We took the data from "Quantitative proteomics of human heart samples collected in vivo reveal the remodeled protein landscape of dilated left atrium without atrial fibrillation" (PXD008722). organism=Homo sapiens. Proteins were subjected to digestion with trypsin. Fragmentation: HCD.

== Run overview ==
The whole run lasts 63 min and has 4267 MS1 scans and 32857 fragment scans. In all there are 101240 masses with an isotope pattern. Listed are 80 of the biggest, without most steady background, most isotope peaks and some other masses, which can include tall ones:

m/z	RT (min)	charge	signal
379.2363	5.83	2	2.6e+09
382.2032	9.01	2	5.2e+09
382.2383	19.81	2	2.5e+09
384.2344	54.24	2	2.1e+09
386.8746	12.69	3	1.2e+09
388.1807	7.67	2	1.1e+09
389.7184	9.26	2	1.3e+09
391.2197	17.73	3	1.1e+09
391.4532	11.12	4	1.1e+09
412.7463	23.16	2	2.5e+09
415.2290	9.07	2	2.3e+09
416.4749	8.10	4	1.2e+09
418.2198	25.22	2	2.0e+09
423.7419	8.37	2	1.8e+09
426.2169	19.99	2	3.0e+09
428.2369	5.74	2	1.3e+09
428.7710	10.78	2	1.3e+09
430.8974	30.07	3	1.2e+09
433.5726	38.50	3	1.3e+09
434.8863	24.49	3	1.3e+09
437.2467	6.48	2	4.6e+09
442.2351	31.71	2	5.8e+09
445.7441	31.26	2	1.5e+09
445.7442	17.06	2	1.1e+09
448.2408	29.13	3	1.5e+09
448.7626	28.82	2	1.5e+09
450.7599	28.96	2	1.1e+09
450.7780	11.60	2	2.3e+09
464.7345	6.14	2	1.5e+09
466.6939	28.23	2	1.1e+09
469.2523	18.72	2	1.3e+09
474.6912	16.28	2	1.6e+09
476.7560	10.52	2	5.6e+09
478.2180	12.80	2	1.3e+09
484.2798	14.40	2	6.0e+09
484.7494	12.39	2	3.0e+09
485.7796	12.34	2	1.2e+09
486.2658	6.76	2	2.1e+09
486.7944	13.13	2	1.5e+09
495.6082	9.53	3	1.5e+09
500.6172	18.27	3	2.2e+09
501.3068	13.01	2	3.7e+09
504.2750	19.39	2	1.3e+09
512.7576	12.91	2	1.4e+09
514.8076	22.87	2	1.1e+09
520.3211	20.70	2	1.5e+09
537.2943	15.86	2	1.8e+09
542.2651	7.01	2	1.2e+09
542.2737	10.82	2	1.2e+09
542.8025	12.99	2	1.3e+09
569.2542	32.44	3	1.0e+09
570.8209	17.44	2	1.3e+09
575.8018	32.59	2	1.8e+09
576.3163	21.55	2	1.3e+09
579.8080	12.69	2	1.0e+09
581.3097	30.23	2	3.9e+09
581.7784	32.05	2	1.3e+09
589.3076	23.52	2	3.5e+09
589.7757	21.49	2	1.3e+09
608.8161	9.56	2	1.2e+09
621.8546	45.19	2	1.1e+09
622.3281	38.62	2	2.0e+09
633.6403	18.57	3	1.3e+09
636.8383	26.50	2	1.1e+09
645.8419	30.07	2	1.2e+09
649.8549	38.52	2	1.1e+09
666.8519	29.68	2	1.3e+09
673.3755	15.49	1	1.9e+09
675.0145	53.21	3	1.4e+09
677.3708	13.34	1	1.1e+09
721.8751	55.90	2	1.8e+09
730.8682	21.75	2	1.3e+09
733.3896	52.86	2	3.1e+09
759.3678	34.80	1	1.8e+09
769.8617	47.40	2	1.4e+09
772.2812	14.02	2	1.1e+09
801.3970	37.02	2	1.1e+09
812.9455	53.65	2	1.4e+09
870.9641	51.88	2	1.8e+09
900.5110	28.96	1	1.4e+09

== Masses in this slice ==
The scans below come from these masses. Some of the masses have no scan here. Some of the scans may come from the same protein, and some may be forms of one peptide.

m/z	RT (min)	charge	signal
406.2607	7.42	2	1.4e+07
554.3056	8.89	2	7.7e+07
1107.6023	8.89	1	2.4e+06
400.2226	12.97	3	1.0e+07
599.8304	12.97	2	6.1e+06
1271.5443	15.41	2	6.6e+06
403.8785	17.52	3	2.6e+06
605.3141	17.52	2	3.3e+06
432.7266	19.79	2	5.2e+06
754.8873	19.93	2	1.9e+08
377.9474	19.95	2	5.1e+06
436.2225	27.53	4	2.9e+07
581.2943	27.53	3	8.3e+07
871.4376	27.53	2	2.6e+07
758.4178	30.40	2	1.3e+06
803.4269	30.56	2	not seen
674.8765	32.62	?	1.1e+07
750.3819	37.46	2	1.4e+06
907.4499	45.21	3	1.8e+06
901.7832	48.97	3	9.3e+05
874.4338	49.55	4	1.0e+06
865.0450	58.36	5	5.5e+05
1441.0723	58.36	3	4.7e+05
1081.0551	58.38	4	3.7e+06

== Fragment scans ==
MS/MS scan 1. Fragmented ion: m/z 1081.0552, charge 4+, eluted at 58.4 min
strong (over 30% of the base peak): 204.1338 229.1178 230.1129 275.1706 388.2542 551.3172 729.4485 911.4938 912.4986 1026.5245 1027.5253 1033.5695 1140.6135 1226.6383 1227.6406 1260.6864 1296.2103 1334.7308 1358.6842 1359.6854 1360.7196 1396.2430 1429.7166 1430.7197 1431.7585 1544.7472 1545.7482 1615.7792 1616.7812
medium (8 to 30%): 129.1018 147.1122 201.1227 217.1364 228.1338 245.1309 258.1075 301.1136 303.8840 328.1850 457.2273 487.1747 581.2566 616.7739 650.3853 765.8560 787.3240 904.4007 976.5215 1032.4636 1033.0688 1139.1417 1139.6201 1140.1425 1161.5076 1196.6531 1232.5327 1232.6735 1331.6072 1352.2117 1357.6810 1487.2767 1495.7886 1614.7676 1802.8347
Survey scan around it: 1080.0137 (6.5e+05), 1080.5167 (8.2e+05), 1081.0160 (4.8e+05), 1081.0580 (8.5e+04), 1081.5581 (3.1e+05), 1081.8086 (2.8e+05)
Possible peptides: {"VEVEC(+57.02)SSLQEAVQAAEAGADLVLLDNFKPEELHPTATVLK": "99%"}
From: Nicotinate-nucleotide pyrophosphorylase [carboxylating] (QPRT, Q15274)
Explained peaks:
129.1018,y1-H2O
147.1122,y1
201.1227,a2
229.1178,b2
258.1075,internal-EAG
328.1850,b3
457.2273,b4
729.4485,y7
904.4007,b8
976.5215,y17²⁺
1032.4636,b9
1033.0688,y18²⁺
1033.5695,y18²⁺ iso1
1139.1417,y20²⁺
1161.5076,b10
1196.6531,y21²⁺
1232.5327,b11
1260.6864,y23²⁺
1296.2103,y24²⁺
1331.6072,b12
1334.7308,y12
1352.2117,y25-NH3²⁺
1360.7196,y25²⁺
1396.2430,y26²⁺
1431.7585,y27²⁺
1487.2767,y28-NH3²⁺
1495.7886,y28²⁺
Probably co-isolated: IMNGEADAMSLDGGFVYIAGK (2+, m/z 1080.01): y2 204.1338, b2 245.1309, y3 275.1706, y4 388.2542, y5 551.3172, y6 650.3853, y9 911.4938, y10 1026.5245, y12 1226.6383, y13 1357.6810, y16 1614.7676

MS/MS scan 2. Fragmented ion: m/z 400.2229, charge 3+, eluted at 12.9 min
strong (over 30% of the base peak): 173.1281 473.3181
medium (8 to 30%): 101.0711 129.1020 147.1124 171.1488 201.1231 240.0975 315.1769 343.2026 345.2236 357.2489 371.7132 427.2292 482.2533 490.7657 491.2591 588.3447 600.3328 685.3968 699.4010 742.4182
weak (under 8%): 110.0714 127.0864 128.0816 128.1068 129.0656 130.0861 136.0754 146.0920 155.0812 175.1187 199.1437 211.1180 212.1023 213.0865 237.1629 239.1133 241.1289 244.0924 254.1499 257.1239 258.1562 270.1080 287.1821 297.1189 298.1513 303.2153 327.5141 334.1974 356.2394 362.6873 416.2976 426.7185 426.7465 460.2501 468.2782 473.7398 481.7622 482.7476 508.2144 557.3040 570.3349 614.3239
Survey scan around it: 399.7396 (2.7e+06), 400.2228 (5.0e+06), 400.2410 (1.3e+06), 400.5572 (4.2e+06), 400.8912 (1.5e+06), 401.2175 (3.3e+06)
Possible peptides: {"SLQQGPDGLRK": "99%"}
From: TRIO and F-actin-binding protein (TRIOBP, Q9H2D6)
Explained peaks:
101.0711,imm. Q
127.0864,internal-GP-CO
129.1020,y1-H2O
130.0861,y1-NH3
147.1124,y1
155.0812,internal-GP
173.1281,a2
201.1231,b2
213.0865,internal-PD
237.1629,y4²⁺
257.1239,internal-QQ
270.1080,internal-GPD
303.2153,y2
334.1974,y6-H2O²⁺
343.2026,y6²⁺
371.7132,y7²⁺
416.2976,y3
427.2292,y8-NH3²⁺
473.3181,y4
490.7657,y9-H2O²⁺
491.2591,y9-NH3²⁺
570.3349,y5-H2O
588.3447,y5
685.3968,y6
742.4182,y7

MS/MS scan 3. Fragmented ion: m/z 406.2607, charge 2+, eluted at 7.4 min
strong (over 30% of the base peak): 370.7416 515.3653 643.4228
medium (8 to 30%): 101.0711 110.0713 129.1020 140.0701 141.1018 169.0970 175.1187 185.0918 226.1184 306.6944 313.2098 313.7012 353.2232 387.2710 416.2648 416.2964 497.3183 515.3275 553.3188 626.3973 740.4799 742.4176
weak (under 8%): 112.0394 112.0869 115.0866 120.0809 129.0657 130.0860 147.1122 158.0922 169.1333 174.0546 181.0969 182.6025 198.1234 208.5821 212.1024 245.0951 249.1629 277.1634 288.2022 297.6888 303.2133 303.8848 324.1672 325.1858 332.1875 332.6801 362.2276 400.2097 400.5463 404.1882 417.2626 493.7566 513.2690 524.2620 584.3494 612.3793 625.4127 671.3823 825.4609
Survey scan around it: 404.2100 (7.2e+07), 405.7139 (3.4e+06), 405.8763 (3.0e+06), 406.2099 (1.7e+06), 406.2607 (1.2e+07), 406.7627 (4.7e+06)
Possible peptides: {"APQVIRK": "99%"}
From: Alpha-protein kinase 3 (ALPK3, Q96L96)
Explained peaks:
101.0711,imm. Q
112.0869,imm. R-NH3
129.1020,y1-H2O
130.0860,y1-NH3
141.1018,a2
147.1122,y1
169.0970,b2
198.1234,internal-PQ-CO
226.1184,internal-PQ
303.2133,y2
313.7012,y5-NH3²⁺
325.1858,internal-PQV
362.2276,y6-NH3²⁺
370.7416,y6²⁺
416.2964,y3
497.3183,internal-QVIR
515.3653,y4
626.3973,y5-NH3
643.4228,y5
740.4799,y6

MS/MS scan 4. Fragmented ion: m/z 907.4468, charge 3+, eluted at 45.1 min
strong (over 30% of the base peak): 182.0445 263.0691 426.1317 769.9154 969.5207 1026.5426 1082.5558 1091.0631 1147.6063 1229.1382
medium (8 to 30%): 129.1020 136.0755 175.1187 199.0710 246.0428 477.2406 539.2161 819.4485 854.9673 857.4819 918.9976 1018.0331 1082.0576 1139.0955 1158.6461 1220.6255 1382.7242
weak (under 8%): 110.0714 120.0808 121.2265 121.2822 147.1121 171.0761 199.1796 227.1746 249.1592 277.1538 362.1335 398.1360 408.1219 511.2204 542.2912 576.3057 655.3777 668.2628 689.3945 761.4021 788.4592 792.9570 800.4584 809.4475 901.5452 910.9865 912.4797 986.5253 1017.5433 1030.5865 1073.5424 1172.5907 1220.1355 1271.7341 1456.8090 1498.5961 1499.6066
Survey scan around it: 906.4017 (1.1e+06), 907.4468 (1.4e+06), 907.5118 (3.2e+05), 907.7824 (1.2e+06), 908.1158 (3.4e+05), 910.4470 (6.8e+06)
Possible peptides: {"DM(+15.99)YLENTQAVRPLGEEGPQTLSVR with an M+1 precursor": "99%"}
From: Alpha-protein kinase 3 (ALPK3, Q96L96)
Explained peaks:
136.0755,imm. Y
175.1187,y1
199.0710,b2-CH4SO
249.1592,internal-YL-CO
263.0691,b2
277.1538,internal-YL
362.1335,b3-CH4SO
398.1360,a3
408.1219,b3-H2O
426.1317,b3
511.2204,a4
539.2161,b4
668.2628,b5
761.4021,y14-NH3²⁺
769.9154,y14²⁺
800.4584,y7
819.4485,y15²⁺
854.9673,y16²⁺
857.4819,y8
918.9976,y17²⁺
969.5207,y18²⁺
986.5253,y9
1017.5433,y19-H2O²⁺
1018.0331,y19-NH3²⁺
1026.5426,y19²⁺
1082.0576,y20-H2O²⁺
1082.5558,y20-NH3²⁺
1091.0631,y20²⁺
1139.0955,y21-NH3²⁺
1147.6063,y21²⁺
1172.5907,y11
1220.1355,y22-H2O²⁺
1220.6255,y22-NH3²⁺
1229.1382,y22²⁺
1382.7242,y13

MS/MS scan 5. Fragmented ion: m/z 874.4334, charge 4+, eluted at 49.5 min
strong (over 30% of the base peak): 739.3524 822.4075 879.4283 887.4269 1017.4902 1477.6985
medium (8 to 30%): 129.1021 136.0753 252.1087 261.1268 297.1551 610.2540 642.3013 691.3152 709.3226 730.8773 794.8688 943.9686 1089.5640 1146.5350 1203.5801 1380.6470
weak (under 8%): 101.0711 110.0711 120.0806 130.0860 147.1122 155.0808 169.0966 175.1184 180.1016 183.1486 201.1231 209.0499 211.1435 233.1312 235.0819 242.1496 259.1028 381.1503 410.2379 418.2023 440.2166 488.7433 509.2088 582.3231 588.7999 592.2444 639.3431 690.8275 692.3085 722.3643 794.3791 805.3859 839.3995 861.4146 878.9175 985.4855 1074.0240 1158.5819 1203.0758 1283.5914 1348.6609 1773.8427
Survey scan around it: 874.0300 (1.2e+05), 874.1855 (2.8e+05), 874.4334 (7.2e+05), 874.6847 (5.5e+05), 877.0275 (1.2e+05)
Possible peptides: {"NHEQTVLGPLSGNLM(+15.99)LPAQPPHEGSVEQVGGER with an M+1 precursor": "99%"}
From: Alpha-protein kinase 3 (ALPK3, Q96L96)
Explained peaks:
101.0711,imm. Q
110.0711,imm. H
155.0808,internal-GP
169.0966,internal-PA
175.1184,y1
183.1486,internal-PL-CO
201.1231,internal-TV
211.1435,internal-PL
233.1312,internal-LM(+15.99)-CO
235.0819,b2-NH3
252.1087,b2
259.1028,internal-SGN
261.1268,internal-LM(+15.99)
297.1551,internal-PAQ
381.1503,b3
410.2379,internal-LPAQ
418.2023,y4
440.2166,b8²⁺
488.7433,b9²⁺
509.2088,b4
582.3231,internal-PLSGNL
588.7999,b11²⁺
592.2444,b5-H2O
610.2540,b5
642.3013,y12²⁺
690.8275,y13²⁺
691.3152,b6-H2O
709.3226,b6
722.3643,b14-NH3²⁺
730.8773,b14²⁺
739.3524,y14²⁺
794.3791,y15-H2O²⁺
794.8688,y15-NH3²⁺
805.3859,b7-NH3
822.4075,b7
861.4146,b8-H2O
878.9175,y17-NH3²⁺
879.4283,b8
887.4269,y17²⁺
943.9686,y18²⁺
1017.4902,y10
1074.0240,y20²⁺
1089.5640,b10
1146.5350,y11
1158.5819,b11-H2O
1203.0758,y23²⁺
1203.5801,y23²⁺ iso1
1283.5914,y12
1380.6470,y13
1477.6985,y14
1773.8427,y17

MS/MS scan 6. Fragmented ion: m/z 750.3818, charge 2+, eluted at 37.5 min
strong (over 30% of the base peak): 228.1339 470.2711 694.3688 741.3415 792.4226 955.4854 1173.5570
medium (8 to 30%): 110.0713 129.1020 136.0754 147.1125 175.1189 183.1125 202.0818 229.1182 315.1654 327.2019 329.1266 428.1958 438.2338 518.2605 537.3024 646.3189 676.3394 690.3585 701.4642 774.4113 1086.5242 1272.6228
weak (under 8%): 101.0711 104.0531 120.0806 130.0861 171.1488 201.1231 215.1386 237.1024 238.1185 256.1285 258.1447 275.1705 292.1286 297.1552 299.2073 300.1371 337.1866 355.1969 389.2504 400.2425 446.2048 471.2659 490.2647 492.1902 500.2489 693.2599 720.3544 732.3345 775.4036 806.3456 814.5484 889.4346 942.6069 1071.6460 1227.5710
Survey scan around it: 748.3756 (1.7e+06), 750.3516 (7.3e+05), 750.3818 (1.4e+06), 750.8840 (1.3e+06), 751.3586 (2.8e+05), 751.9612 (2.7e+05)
Possible peptides: {"GAVVSMYPGTVYQK": "99%"}
From: SET domain-containing protein 9 (SETD9, Q8NE22)
Explained peaks:
101.0711,a2
104.0531,imm. M
129.1020,y1-H2O
130.0861,y1-NH3
136.0754,imm. Y
147.1125,y1
183.1125,internal-TV-H2O
201.1231,internal-TV
228.1339,b3
238.1185,internal-PGT-H2O
256.1285,internal-PGT
258.1447,y2-NH3
275.1705,y2
292.1286,internal-YQ
299.2073,a4
327.2019,b4
355.1969,internal-PGTV
438.2338,y3
518.2605,internal-PGTVY
537.3024,y4
646.3189,internal-PGTVYQ
774.4113,y7-H2O
775.4036,y7-NH3
792.4226,y7
955.4854,y8
1086.5242,y9
1173.5570,y10
1272.6228,y11

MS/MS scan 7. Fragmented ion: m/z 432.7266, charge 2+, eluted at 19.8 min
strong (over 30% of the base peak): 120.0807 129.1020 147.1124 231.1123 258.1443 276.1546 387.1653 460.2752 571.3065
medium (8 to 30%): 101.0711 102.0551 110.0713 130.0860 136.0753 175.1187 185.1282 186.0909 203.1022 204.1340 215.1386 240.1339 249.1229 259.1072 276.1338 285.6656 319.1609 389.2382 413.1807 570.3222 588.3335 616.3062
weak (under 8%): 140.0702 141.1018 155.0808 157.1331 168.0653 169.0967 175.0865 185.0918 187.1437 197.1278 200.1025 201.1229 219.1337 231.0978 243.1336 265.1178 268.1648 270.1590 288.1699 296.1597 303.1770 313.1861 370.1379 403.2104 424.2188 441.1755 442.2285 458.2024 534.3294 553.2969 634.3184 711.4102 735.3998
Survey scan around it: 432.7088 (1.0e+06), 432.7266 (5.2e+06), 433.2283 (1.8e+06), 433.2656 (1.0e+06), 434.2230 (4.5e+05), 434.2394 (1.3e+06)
Possible peptides: {"EFQALEK": "99%"}
From: Nucleosome assembly protein 1-like 5 (NAP1L5, Q96NT1) (or a close relative)
Explained peaks:
101.0711,imm. Q
102.0551,a1
120.0807,imm. F
129.1020,y1-H2O
130.0860,y1-NH3
147.1124,y1
157.1331,internal-AL-CO
185.1282,internal-AL
200.1025,internal-QA
215.1386,internal-LE-CO
243.1336,internal-LE
249.1229,a2
258.1443,y2-H2O
259.1072,b2-H2O
276.1338,internal-FQ
276.1546,y2
285.6656,y5-H2O²⁺
313.1861,internal-QAL
387.1653,b3-H2O
389.2382,y3
442.2285,internal-QALE
458.2024,b4-H2O
460.2752,y4
570.3222,y5-H2O
571.3065,y5-NH3
588.3335,y5
735.3998,y6

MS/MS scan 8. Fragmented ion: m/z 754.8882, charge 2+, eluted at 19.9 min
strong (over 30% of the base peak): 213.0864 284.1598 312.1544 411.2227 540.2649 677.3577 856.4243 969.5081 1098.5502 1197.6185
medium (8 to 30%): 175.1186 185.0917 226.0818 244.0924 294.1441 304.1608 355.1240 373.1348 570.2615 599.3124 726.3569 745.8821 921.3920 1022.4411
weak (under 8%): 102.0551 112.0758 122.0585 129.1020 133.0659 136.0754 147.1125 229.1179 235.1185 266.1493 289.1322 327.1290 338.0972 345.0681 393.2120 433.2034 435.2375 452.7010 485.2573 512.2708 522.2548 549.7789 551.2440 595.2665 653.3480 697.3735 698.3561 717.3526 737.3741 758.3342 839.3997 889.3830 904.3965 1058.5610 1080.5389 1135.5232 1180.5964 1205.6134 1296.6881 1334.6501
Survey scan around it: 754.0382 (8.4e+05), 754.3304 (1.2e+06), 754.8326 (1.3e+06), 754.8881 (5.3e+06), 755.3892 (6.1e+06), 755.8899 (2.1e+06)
Possible peptides: unidentified

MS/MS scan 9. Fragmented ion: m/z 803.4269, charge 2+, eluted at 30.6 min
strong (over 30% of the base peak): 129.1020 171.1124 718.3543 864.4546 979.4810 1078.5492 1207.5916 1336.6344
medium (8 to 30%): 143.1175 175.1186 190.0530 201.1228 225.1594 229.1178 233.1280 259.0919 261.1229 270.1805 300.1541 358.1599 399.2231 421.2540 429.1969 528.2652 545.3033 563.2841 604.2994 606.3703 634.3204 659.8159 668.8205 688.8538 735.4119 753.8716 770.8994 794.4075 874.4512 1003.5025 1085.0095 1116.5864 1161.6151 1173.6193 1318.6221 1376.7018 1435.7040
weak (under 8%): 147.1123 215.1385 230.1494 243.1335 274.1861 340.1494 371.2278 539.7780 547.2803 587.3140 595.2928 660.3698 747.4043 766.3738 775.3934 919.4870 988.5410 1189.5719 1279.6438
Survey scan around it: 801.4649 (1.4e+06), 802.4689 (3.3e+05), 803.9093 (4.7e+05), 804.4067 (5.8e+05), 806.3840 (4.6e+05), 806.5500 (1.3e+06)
Possible peptides: {"TKPYIQ(+0.98)VDIGGGQTK": "90%"}
From: Endoplasmic reticulum chaperone BiP (HSPA5, P11021)
Explained peaks:
129.1020,y1-H2O
147.1123,y1
230.1494,b2
547.2803,y6
587.3140,b11²⁺
660.3698,y7
688.8538,y13²⁺
775.3934,y8
794.4075,precursor-H2O²⁺
874.4512,y9
1003.5025,y10
1116.5864,b10
1173.6193,b11
1279.6438,y12
1376.7018,y13

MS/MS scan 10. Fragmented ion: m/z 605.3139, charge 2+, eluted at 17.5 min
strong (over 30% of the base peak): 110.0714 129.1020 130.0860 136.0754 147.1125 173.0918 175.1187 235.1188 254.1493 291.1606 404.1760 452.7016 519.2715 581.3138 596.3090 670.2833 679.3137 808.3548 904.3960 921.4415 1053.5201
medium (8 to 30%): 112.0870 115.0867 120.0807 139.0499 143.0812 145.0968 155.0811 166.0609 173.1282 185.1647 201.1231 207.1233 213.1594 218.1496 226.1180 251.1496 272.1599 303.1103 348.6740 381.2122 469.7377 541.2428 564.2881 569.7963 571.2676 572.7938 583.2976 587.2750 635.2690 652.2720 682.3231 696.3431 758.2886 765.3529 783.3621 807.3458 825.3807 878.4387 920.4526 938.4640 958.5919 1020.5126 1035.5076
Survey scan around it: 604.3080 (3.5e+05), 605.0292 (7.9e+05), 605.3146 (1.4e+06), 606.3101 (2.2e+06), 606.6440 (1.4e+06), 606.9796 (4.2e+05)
Possible peptides: {"ATVLEDSYRR": "99%"}
From: E3 ubiquitin-protein ligase NEDD4 (NEDD4, P46934)
Explained peaks:
112.0870,imm. R-NH3
136.0754,imm. Y
145.0968,a2
155.0811,b2-H2O
173.0918,b2
173.1282,internal-TV-CO
175.1187,y1
185.1647,internal-VL-CO
201.1231,internal-TV
213.1594,internal-VL
254.1493,b3-H2O
272.1599,b3
348.6740,y5²⁺
469.7377,y7²⁺
519.2715,y8²⁺
564.2881,y4-NH3
569.7963,y9²⁺
581.3138,y4
596.3090,precursor-H2O²⁺
679.3137,y5-NH3
696.3431,y5
808.3548,y6-NH3
825.3807,y6
920.4526,y7-H2O
921.4415,y7-NH3
938.4640,y7
1020.5126,y8-NH3
1035.5076,b9

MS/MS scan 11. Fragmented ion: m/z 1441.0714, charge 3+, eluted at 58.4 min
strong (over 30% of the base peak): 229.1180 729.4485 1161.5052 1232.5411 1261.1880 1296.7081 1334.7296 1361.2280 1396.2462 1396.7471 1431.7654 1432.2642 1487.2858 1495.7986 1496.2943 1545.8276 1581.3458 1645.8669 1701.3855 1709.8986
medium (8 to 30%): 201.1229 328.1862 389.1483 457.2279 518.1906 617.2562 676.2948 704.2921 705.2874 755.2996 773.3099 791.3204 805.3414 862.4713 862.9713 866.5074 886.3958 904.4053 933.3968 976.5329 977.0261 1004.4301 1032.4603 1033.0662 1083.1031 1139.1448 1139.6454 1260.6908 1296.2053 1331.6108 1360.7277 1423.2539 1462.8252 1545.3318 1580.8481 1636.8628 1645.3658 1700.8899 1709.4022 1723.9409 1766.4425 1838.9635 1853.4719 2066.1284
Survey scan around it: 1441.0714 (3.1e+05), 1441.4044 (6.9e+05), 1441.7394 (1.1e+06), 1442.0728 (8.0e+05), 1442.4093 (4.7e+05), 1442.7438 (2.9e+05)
Same neutral mass as scan 1, in a different charge state and at about the same time. Shared peaks include scan 1's y18²⁺, y20²⁺, y23²⁺, y24²⁺, y25²⁺, y26²⁺, y27²⁺ and y28²⁺.
Possible peptides: {"VEVEC(+57.02)SSLQEAVQAAEAGADLVLLDNFKPEELHPTATVLK": "99%"}
From: Nicotinate-nucleotide pyrophosphorylase [carboxylating] (QPRT, Q15274)
Explained peaks:
201.1229,a2
229.1180,b2
328.1862,b3
389.1483,internal-VEC(+57.02)
457.2279,b4
518.1906,internal-EVEC(+57.02)
617.2562,b5
676.2948,a6
704.2921,b6
729.4485,y7
773.3099,b7-H2O
791.3204,b7
862.4713,y15²⁺
862.9713,y15²⁺ iso1
866.5074,y8
886.3958,b8-H2O
904.4053,b8
976.5329,y17²⁺
977.0261,y17²⁺ iso1
1032.4603,b9
1033.0662,y18²⁺
1139.1448,y20²⁺
1139.6454,y20²⁺ iso1
1161.5052,b10
1232.5411,b11
1260.6908,y23²⁺
1261.1880,y23²⁺ iso1
1296.2053,y24²⁺
1296.7081,y24²⁺ iso1
1331.6108,b12
1334.7296,y12
1360.7277,y25²⁺
1361.2280,y25²⁺ iso1
1396.2462,y26²⁺
1396.7471,y26²⁺ iso1
1423.2539,y27-NH3²⁺
1431.7654,y27²⁺
1432.2642,y27²⁺ iso1
1462.8252,y13
1487.2858,y28-NH3²⁺
1495.7986,y28²⁺
1496.2943,y28²⁺ iso1
1545.3318,y29²⁺
1545.8276,y29²⁺ iso1
1580.8481,y30²⁺
1581.3458,y30²⁺ iso1
1636.8628,y31-NH3²⁺
1645.3658,y31²⁺
1645.8669,y31²⁺ iso1
1700.8899,y32-NH3²⁺
1701.3855,y32-NH3²⁺ iso1
1709.4022,y32²⁺
1723.9409,y15
1838.9635,y16

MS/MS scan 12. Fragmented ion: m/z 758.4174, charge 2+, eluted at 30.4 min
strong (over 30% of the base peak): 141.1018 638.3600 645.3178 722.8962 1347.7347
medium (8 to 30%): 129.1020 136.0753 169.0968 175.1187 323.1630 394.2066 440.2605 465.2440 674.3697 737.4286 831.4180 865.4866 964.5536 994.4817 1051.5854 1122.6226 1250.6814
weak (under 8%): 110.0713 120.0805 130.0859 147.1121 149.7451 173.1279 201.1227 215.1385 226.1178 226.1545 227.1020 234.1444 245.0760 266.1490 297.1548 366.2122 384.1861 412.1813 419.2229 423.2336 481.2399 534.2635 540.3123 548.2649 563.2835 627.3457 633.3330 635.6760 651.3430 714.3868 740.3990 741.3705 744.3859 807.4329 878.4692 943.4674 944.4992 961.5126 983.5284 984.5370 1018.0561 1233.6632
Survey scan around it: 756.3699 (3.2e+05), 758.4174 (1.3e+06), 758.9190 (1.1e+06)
Possible peptides: {"APPQASVQVPTPPAR": "99%"}
From: Alpha-protein kinase 3 (ALPK3, Q96L96)
Explained peaks:
141.1018,a2
169.0968,b2
175.1187,y1
226.1178,internal-PQ
266.1490,b3
297.1548,internal-PQA
366.2122,a4
384.1861,internal-PQAS
394.2066,b4
423.2336,y4-NH3
440.2605,y4
465.2440,b5
481.2399,internal-PPQAS
534.2635,b6-H2O
633.3330,b7-H2O
638.3600,y6
651.3430,b7
674.3697,y13²⁺
714.3868,y14-NH3²⁺
722.8962,y14²⁺
737.4286,y7
865.4866,y8
878.4692,b9
964.5536,y9
1051.5854,y10
1122.6226,y11
1233.6632,y12-NH3
1250.6814,y12
1347.7347,y13

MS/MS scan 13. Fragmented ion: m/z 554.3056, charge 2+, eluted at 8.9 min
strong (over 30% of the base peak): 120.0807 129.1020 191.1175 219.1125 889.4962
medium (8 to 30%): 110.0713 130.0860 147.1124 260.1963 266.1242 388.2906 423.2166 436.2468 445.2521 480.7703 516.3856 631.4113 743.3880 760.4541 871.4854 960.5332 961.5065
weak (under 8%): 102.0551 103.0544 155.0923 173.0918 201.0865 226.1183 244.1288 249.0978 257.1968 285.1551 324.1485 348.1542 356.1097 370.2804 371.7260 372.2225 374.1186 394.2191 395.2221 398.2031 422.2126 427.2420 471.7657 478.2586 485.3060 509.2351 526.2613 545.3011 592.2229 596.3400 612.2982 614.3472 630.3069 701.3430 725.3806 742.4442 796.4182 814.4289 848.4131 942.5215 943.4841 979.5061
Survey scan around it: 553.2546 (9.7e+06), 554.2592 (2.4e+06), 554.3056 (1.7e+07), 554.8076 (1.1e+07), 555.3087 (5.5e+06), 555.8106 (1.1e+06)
Possible peptides: {"FAEEDKKLK": "99%"}
From: Endoplasmic reticulum chaperone BiP (HSPA5, P11021)
Explained peaks:
102.0551,imm. E
120.0807,imm. F
129.1020,y1-H2O
130.0860,y1-NH3
147.1124,y1
173.0918,internal-AE-CO
191.1175,a2
201.0865,internal-AE
219.1125,b2
244.1288,internal-DK
257.1968,internal-KK
260.1963,y2
348.1542,b3
356.1097,internal-EED-H2O
370.2804,y3-H2O
371.7260,y6-H2O²⁺
372.2225,internal-DKK
374.1186,internal-EED
388.2906,y3
436.2468,y7-H2O²⁺
445.2521,y7²⁺
471.7657,y8-H2O²⁺
480.7703,y8²⁺
485.3060,internal-DKKL
516.3856,y4
545.3011,precursor-H2O²⁺
592.2229,b5
631.4113,y5
742.4442,y6-H2O
760.4541,y6
848.4131,b7
871.4854,y7-H2O
889.4962,y7
942.5215,y8-H2O
943.4841,b8-H2O
960.5332,y8

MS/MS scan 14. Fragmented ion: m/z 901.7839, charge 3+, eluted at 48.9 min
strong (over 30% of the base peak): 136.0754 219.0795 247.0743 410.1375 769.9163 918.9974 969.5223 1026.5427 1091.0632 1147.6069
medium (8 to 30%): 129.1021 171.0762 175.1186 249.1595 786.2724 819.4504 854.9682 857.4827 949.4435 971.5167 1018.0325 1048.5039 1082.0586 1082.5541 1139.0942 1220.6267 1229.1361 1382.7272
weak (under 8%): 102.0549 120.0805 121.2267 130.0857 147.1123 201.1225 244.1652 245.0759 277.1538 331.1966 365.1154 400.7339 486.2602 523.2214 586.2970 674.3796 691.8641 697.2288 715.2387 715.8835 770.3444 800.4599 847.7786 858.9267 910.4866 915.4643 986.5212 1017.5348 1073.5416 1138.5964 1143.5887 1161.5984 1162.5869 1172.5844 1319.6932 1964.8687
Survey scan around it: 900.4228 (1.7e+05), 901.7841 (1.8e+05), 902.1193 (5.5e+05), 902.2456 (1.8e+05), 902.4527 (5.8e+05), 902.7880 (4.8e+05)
Possible peptides: {"DMYLENTQAVRPLGEEGPQTLSVR": "99%"}
From: Alpha-protein kinase 3 (ALPK3, Q96L96)
Explained peaks:
102.0549,imm. E
136.0754,imm. Y
175.1186,y1
201.1225,internal-LS
219.0795,a2
247.0743,b2
249.1595,internal-YL-CO
277.1538,internal-YL
400.7339,y7²⁺
410.1375,b3
523.2214,b4
691.8641,y13²⁺
769.9163,y14²⁺
800.4599,y7
819.4504,y15²⁺
854.9682,y16²⁺
857.4827,y8
910.4866,y17-NH3²⁺
918.9974,y17²⁺
969.5223,y18²⁺
986.5212,y9
1017.5348,y19-H2O²⁺
1018.0325,y19-NH3²⁺
1026.5427,y19²⁺
1082.0586,y20-H2O²⁺
1082.5541,y20-NH3²⁺
1091.0632,y20²⁺
1138.5964,y21-H2O²⁺
1139.0942,y21-NH3²⁺
1147.6069,y21²⁺
1172.5844,y11
1220.6267,y22-NH3²⁺
1229.1361,y22²⁺
1382.7272,y13

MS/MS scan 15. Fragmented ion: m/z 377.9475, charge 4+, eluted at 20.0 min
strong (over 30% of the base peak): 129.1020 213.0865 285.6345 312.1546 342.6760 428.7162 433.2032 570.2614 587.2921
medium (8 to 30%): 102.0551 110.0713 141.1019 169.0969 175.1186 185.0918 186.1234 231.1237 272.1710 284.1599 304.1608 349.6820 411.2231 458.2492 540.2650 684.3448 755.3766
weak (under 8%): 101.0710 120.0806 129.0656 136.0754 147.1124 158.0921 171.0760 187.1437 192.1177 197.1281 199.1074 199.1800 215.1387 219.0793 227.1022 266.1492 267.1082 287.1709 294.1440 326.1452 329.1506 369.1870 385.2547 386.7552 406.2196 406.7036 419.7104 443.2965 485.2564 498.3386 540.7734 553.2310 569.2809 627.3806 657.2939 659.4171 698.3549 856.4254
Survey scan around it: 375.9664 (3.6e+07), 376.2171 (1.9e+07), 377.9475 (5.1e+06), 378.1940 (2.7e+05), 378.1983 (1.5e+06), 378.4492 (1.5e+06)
Possible peptides: {"KQNDIPNKFEM(+15.99)K with an M+1 precursor": "90%"}
From: E3 ubiquitin-protein ligase NEDD4 (NEDD4, P46934)
Explained peaks:
101.0710,imm. Q
102.0551,imm. E
120.0806,b2-H2O²⁺
129.1020,y1-H2O
147.1124,y1
285.6345,y4²⁺
349.6820,y5²⁺
406.7036,y6²⁺
553.2310,y4-NH3
569.2809,y9²⁺
570.2614,y4
698.3549,y5

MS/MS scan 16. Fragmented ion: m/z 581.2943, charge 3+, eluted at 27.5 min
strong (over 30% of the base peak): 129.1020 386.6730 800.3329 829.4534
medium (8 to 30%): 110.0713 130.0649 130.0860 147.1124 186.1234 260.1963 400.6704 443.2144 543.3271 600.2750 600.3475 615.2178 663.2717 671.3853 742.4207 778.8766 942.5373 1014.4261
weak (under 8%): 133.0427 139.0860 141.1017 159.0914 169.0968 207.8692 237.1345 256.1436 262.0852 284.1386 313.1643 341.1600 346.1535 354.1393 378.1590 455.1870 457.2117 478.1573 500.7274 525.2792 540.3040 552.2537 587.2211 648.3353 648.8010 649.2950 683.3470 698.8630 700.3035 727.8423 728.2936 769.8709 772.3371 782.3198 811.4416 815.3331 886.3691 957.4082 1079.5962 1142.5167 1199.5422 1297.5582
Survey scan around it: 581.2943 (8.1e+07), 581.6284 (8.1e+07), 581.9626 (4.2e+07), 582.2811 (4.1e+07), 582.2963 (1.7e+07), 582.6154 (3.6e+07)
Possible peptides: {"GKC(+57.02)TTDHISAAGPWLK": "99%"}
From: Aconitate hydratase, mitochondrial (ACO2, Q99798)
Explained peaks:
110.0713,imm. H
129.1020,y1-H2O
130.0860,y1-NH3
133.0427,imm. C(cam)
147.1124,y1
159.0914,imm. W
169.0968,b2-NH3
186.1234,b2
256.1436,internal-PW-CO
260.1963,y2
262.0852,internal-C(+57.02)T
284.1386,internal-PW
341.1600,internal-GPW
346.1535,b3
354.1393,internal-TDH
400.6704,b7²⁺
455.1870,internal-TTDH
457.2117,b8²⁺
478.1573,internal-C(+57.02)TTD
500.7274,b9²⁺
540.3040,y10²⁺
543.3271,y4
600.2750,b12²⁺
600.3475,y5
648.3353,y12²⁺
648.8010,b13²⁺
663.2717,b6
671.3853,y6
698.8630,y13²⁺
742.4207,y7
769.8709,y14-H2O²⁺
772.3371,a7
778.8766,y14²⁺
782.3198,b7-H2O
800.3329,b7
811.4416,y8-H2O
829.4534,y8
942.5373,y9
1079.5962,y10
1142.5167,b11
1199.5422,b12

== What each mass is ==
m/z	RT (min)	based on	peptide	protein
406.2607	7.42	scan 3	APQVIRK	ALPK3
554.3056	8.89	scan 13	FAEEDKKLK	HSPA5
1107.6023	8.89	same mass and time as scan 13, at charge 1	FAEEDKKLK	HSPA5
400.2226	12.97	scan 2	SLQQGPDGLRK	TRIOBP
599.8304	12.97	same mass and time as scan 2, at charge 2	SLQQGPDGLRK	TRIOBP
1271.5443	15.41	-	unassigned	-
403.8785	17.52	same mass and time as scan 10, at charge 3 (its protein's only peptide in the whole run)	ATVLEDSYRR	NEDD4 (rests on one peptide)
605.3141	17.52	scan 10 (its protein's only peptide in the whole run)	ATVLEDSYRR	NEDD4 (rests on one peptide)
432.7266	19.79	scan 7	EFQALEK	NAP1L5 (or a close relative)
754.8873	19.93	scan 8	unassigned	-
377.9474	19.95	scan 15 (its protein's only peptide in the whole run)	KQNDIPNKFEM(+15.99)K with an M+1 precursor	NEDD4 (rests on one peptide)
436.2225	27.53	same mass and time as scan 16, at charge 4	GKC(+57.02)TTDHISAAGPWLK	ACO2
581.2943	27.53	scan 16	GKC(+57.02)TTDHISAAGPWLK	ACO2
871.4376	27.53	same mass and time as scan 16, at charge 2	GKC(+57.02)TTDHISAAGPWLK	ACO2
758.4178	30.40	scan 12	APPQASVQVPTPPAR	ALPK3
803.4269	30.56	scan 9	TKPYIQ(+0.98)VDIGGGQTK	HSPA5
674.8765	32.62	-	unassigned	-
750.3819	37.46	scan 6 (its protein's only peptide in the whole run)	GAVVSMYPGTVYQK	SETD9 (rests on one peptide)
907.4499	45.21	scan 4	DM(+15.99)YLENTQAVRPLGEEGPQTLSVR with an M+1 precursor	ALPK3
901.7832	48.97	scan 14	DMYLENTQAVRPLGEEGPQTLSVR	ALPK3
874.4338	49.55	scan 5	NHEQTVLGPLSGNLM(+15.99)LPAQPPHEGSVEQVGGER with an M+1 precursor	ALPK3
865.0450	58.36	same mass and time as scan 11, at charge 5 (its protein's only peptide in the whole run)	VEVEC(+57.02)SSLQEAVQAAEAGADLVLLDNFKPEELHPTATVLK	QPRT (rests on one peptide)
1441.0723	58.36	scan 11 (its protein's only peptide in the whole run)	VEVEC(+57.02)SSLQEAVQAAEAGADLVLLDNFKPEELHPTATVLK	QPRT (rests on one peptide)
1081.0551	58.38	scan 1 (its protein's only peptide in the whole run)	VEVEC(+57.02)SSLQEAVQAAEAGADLVLLDNFKPEELHPTATVLK	QPRT (rests on one peptide)

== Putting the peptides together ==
- Scans 3, 4, 5, 12 and 14: 4 peptides of Alpha-protein kinase 3 (ALPK3, Q96L96). These scans cover residues 417-440, 516-530, 785-817 and 1273-1279 of its 1705 residues.
- Scans 9 and 13: 2 peptides of Endoplasmic reticulum chaperone BiP (HSPA5, P11021). These scans cover residues 124-138 and 548-556 of its 654 residues.
- Scans 10 and 15: 2 peptides of E3 ubiquitin-protein ligase NEDD4 (NEDD4, P46934). These scans cover residues 954-965 and 969-978 of its 1319 residues.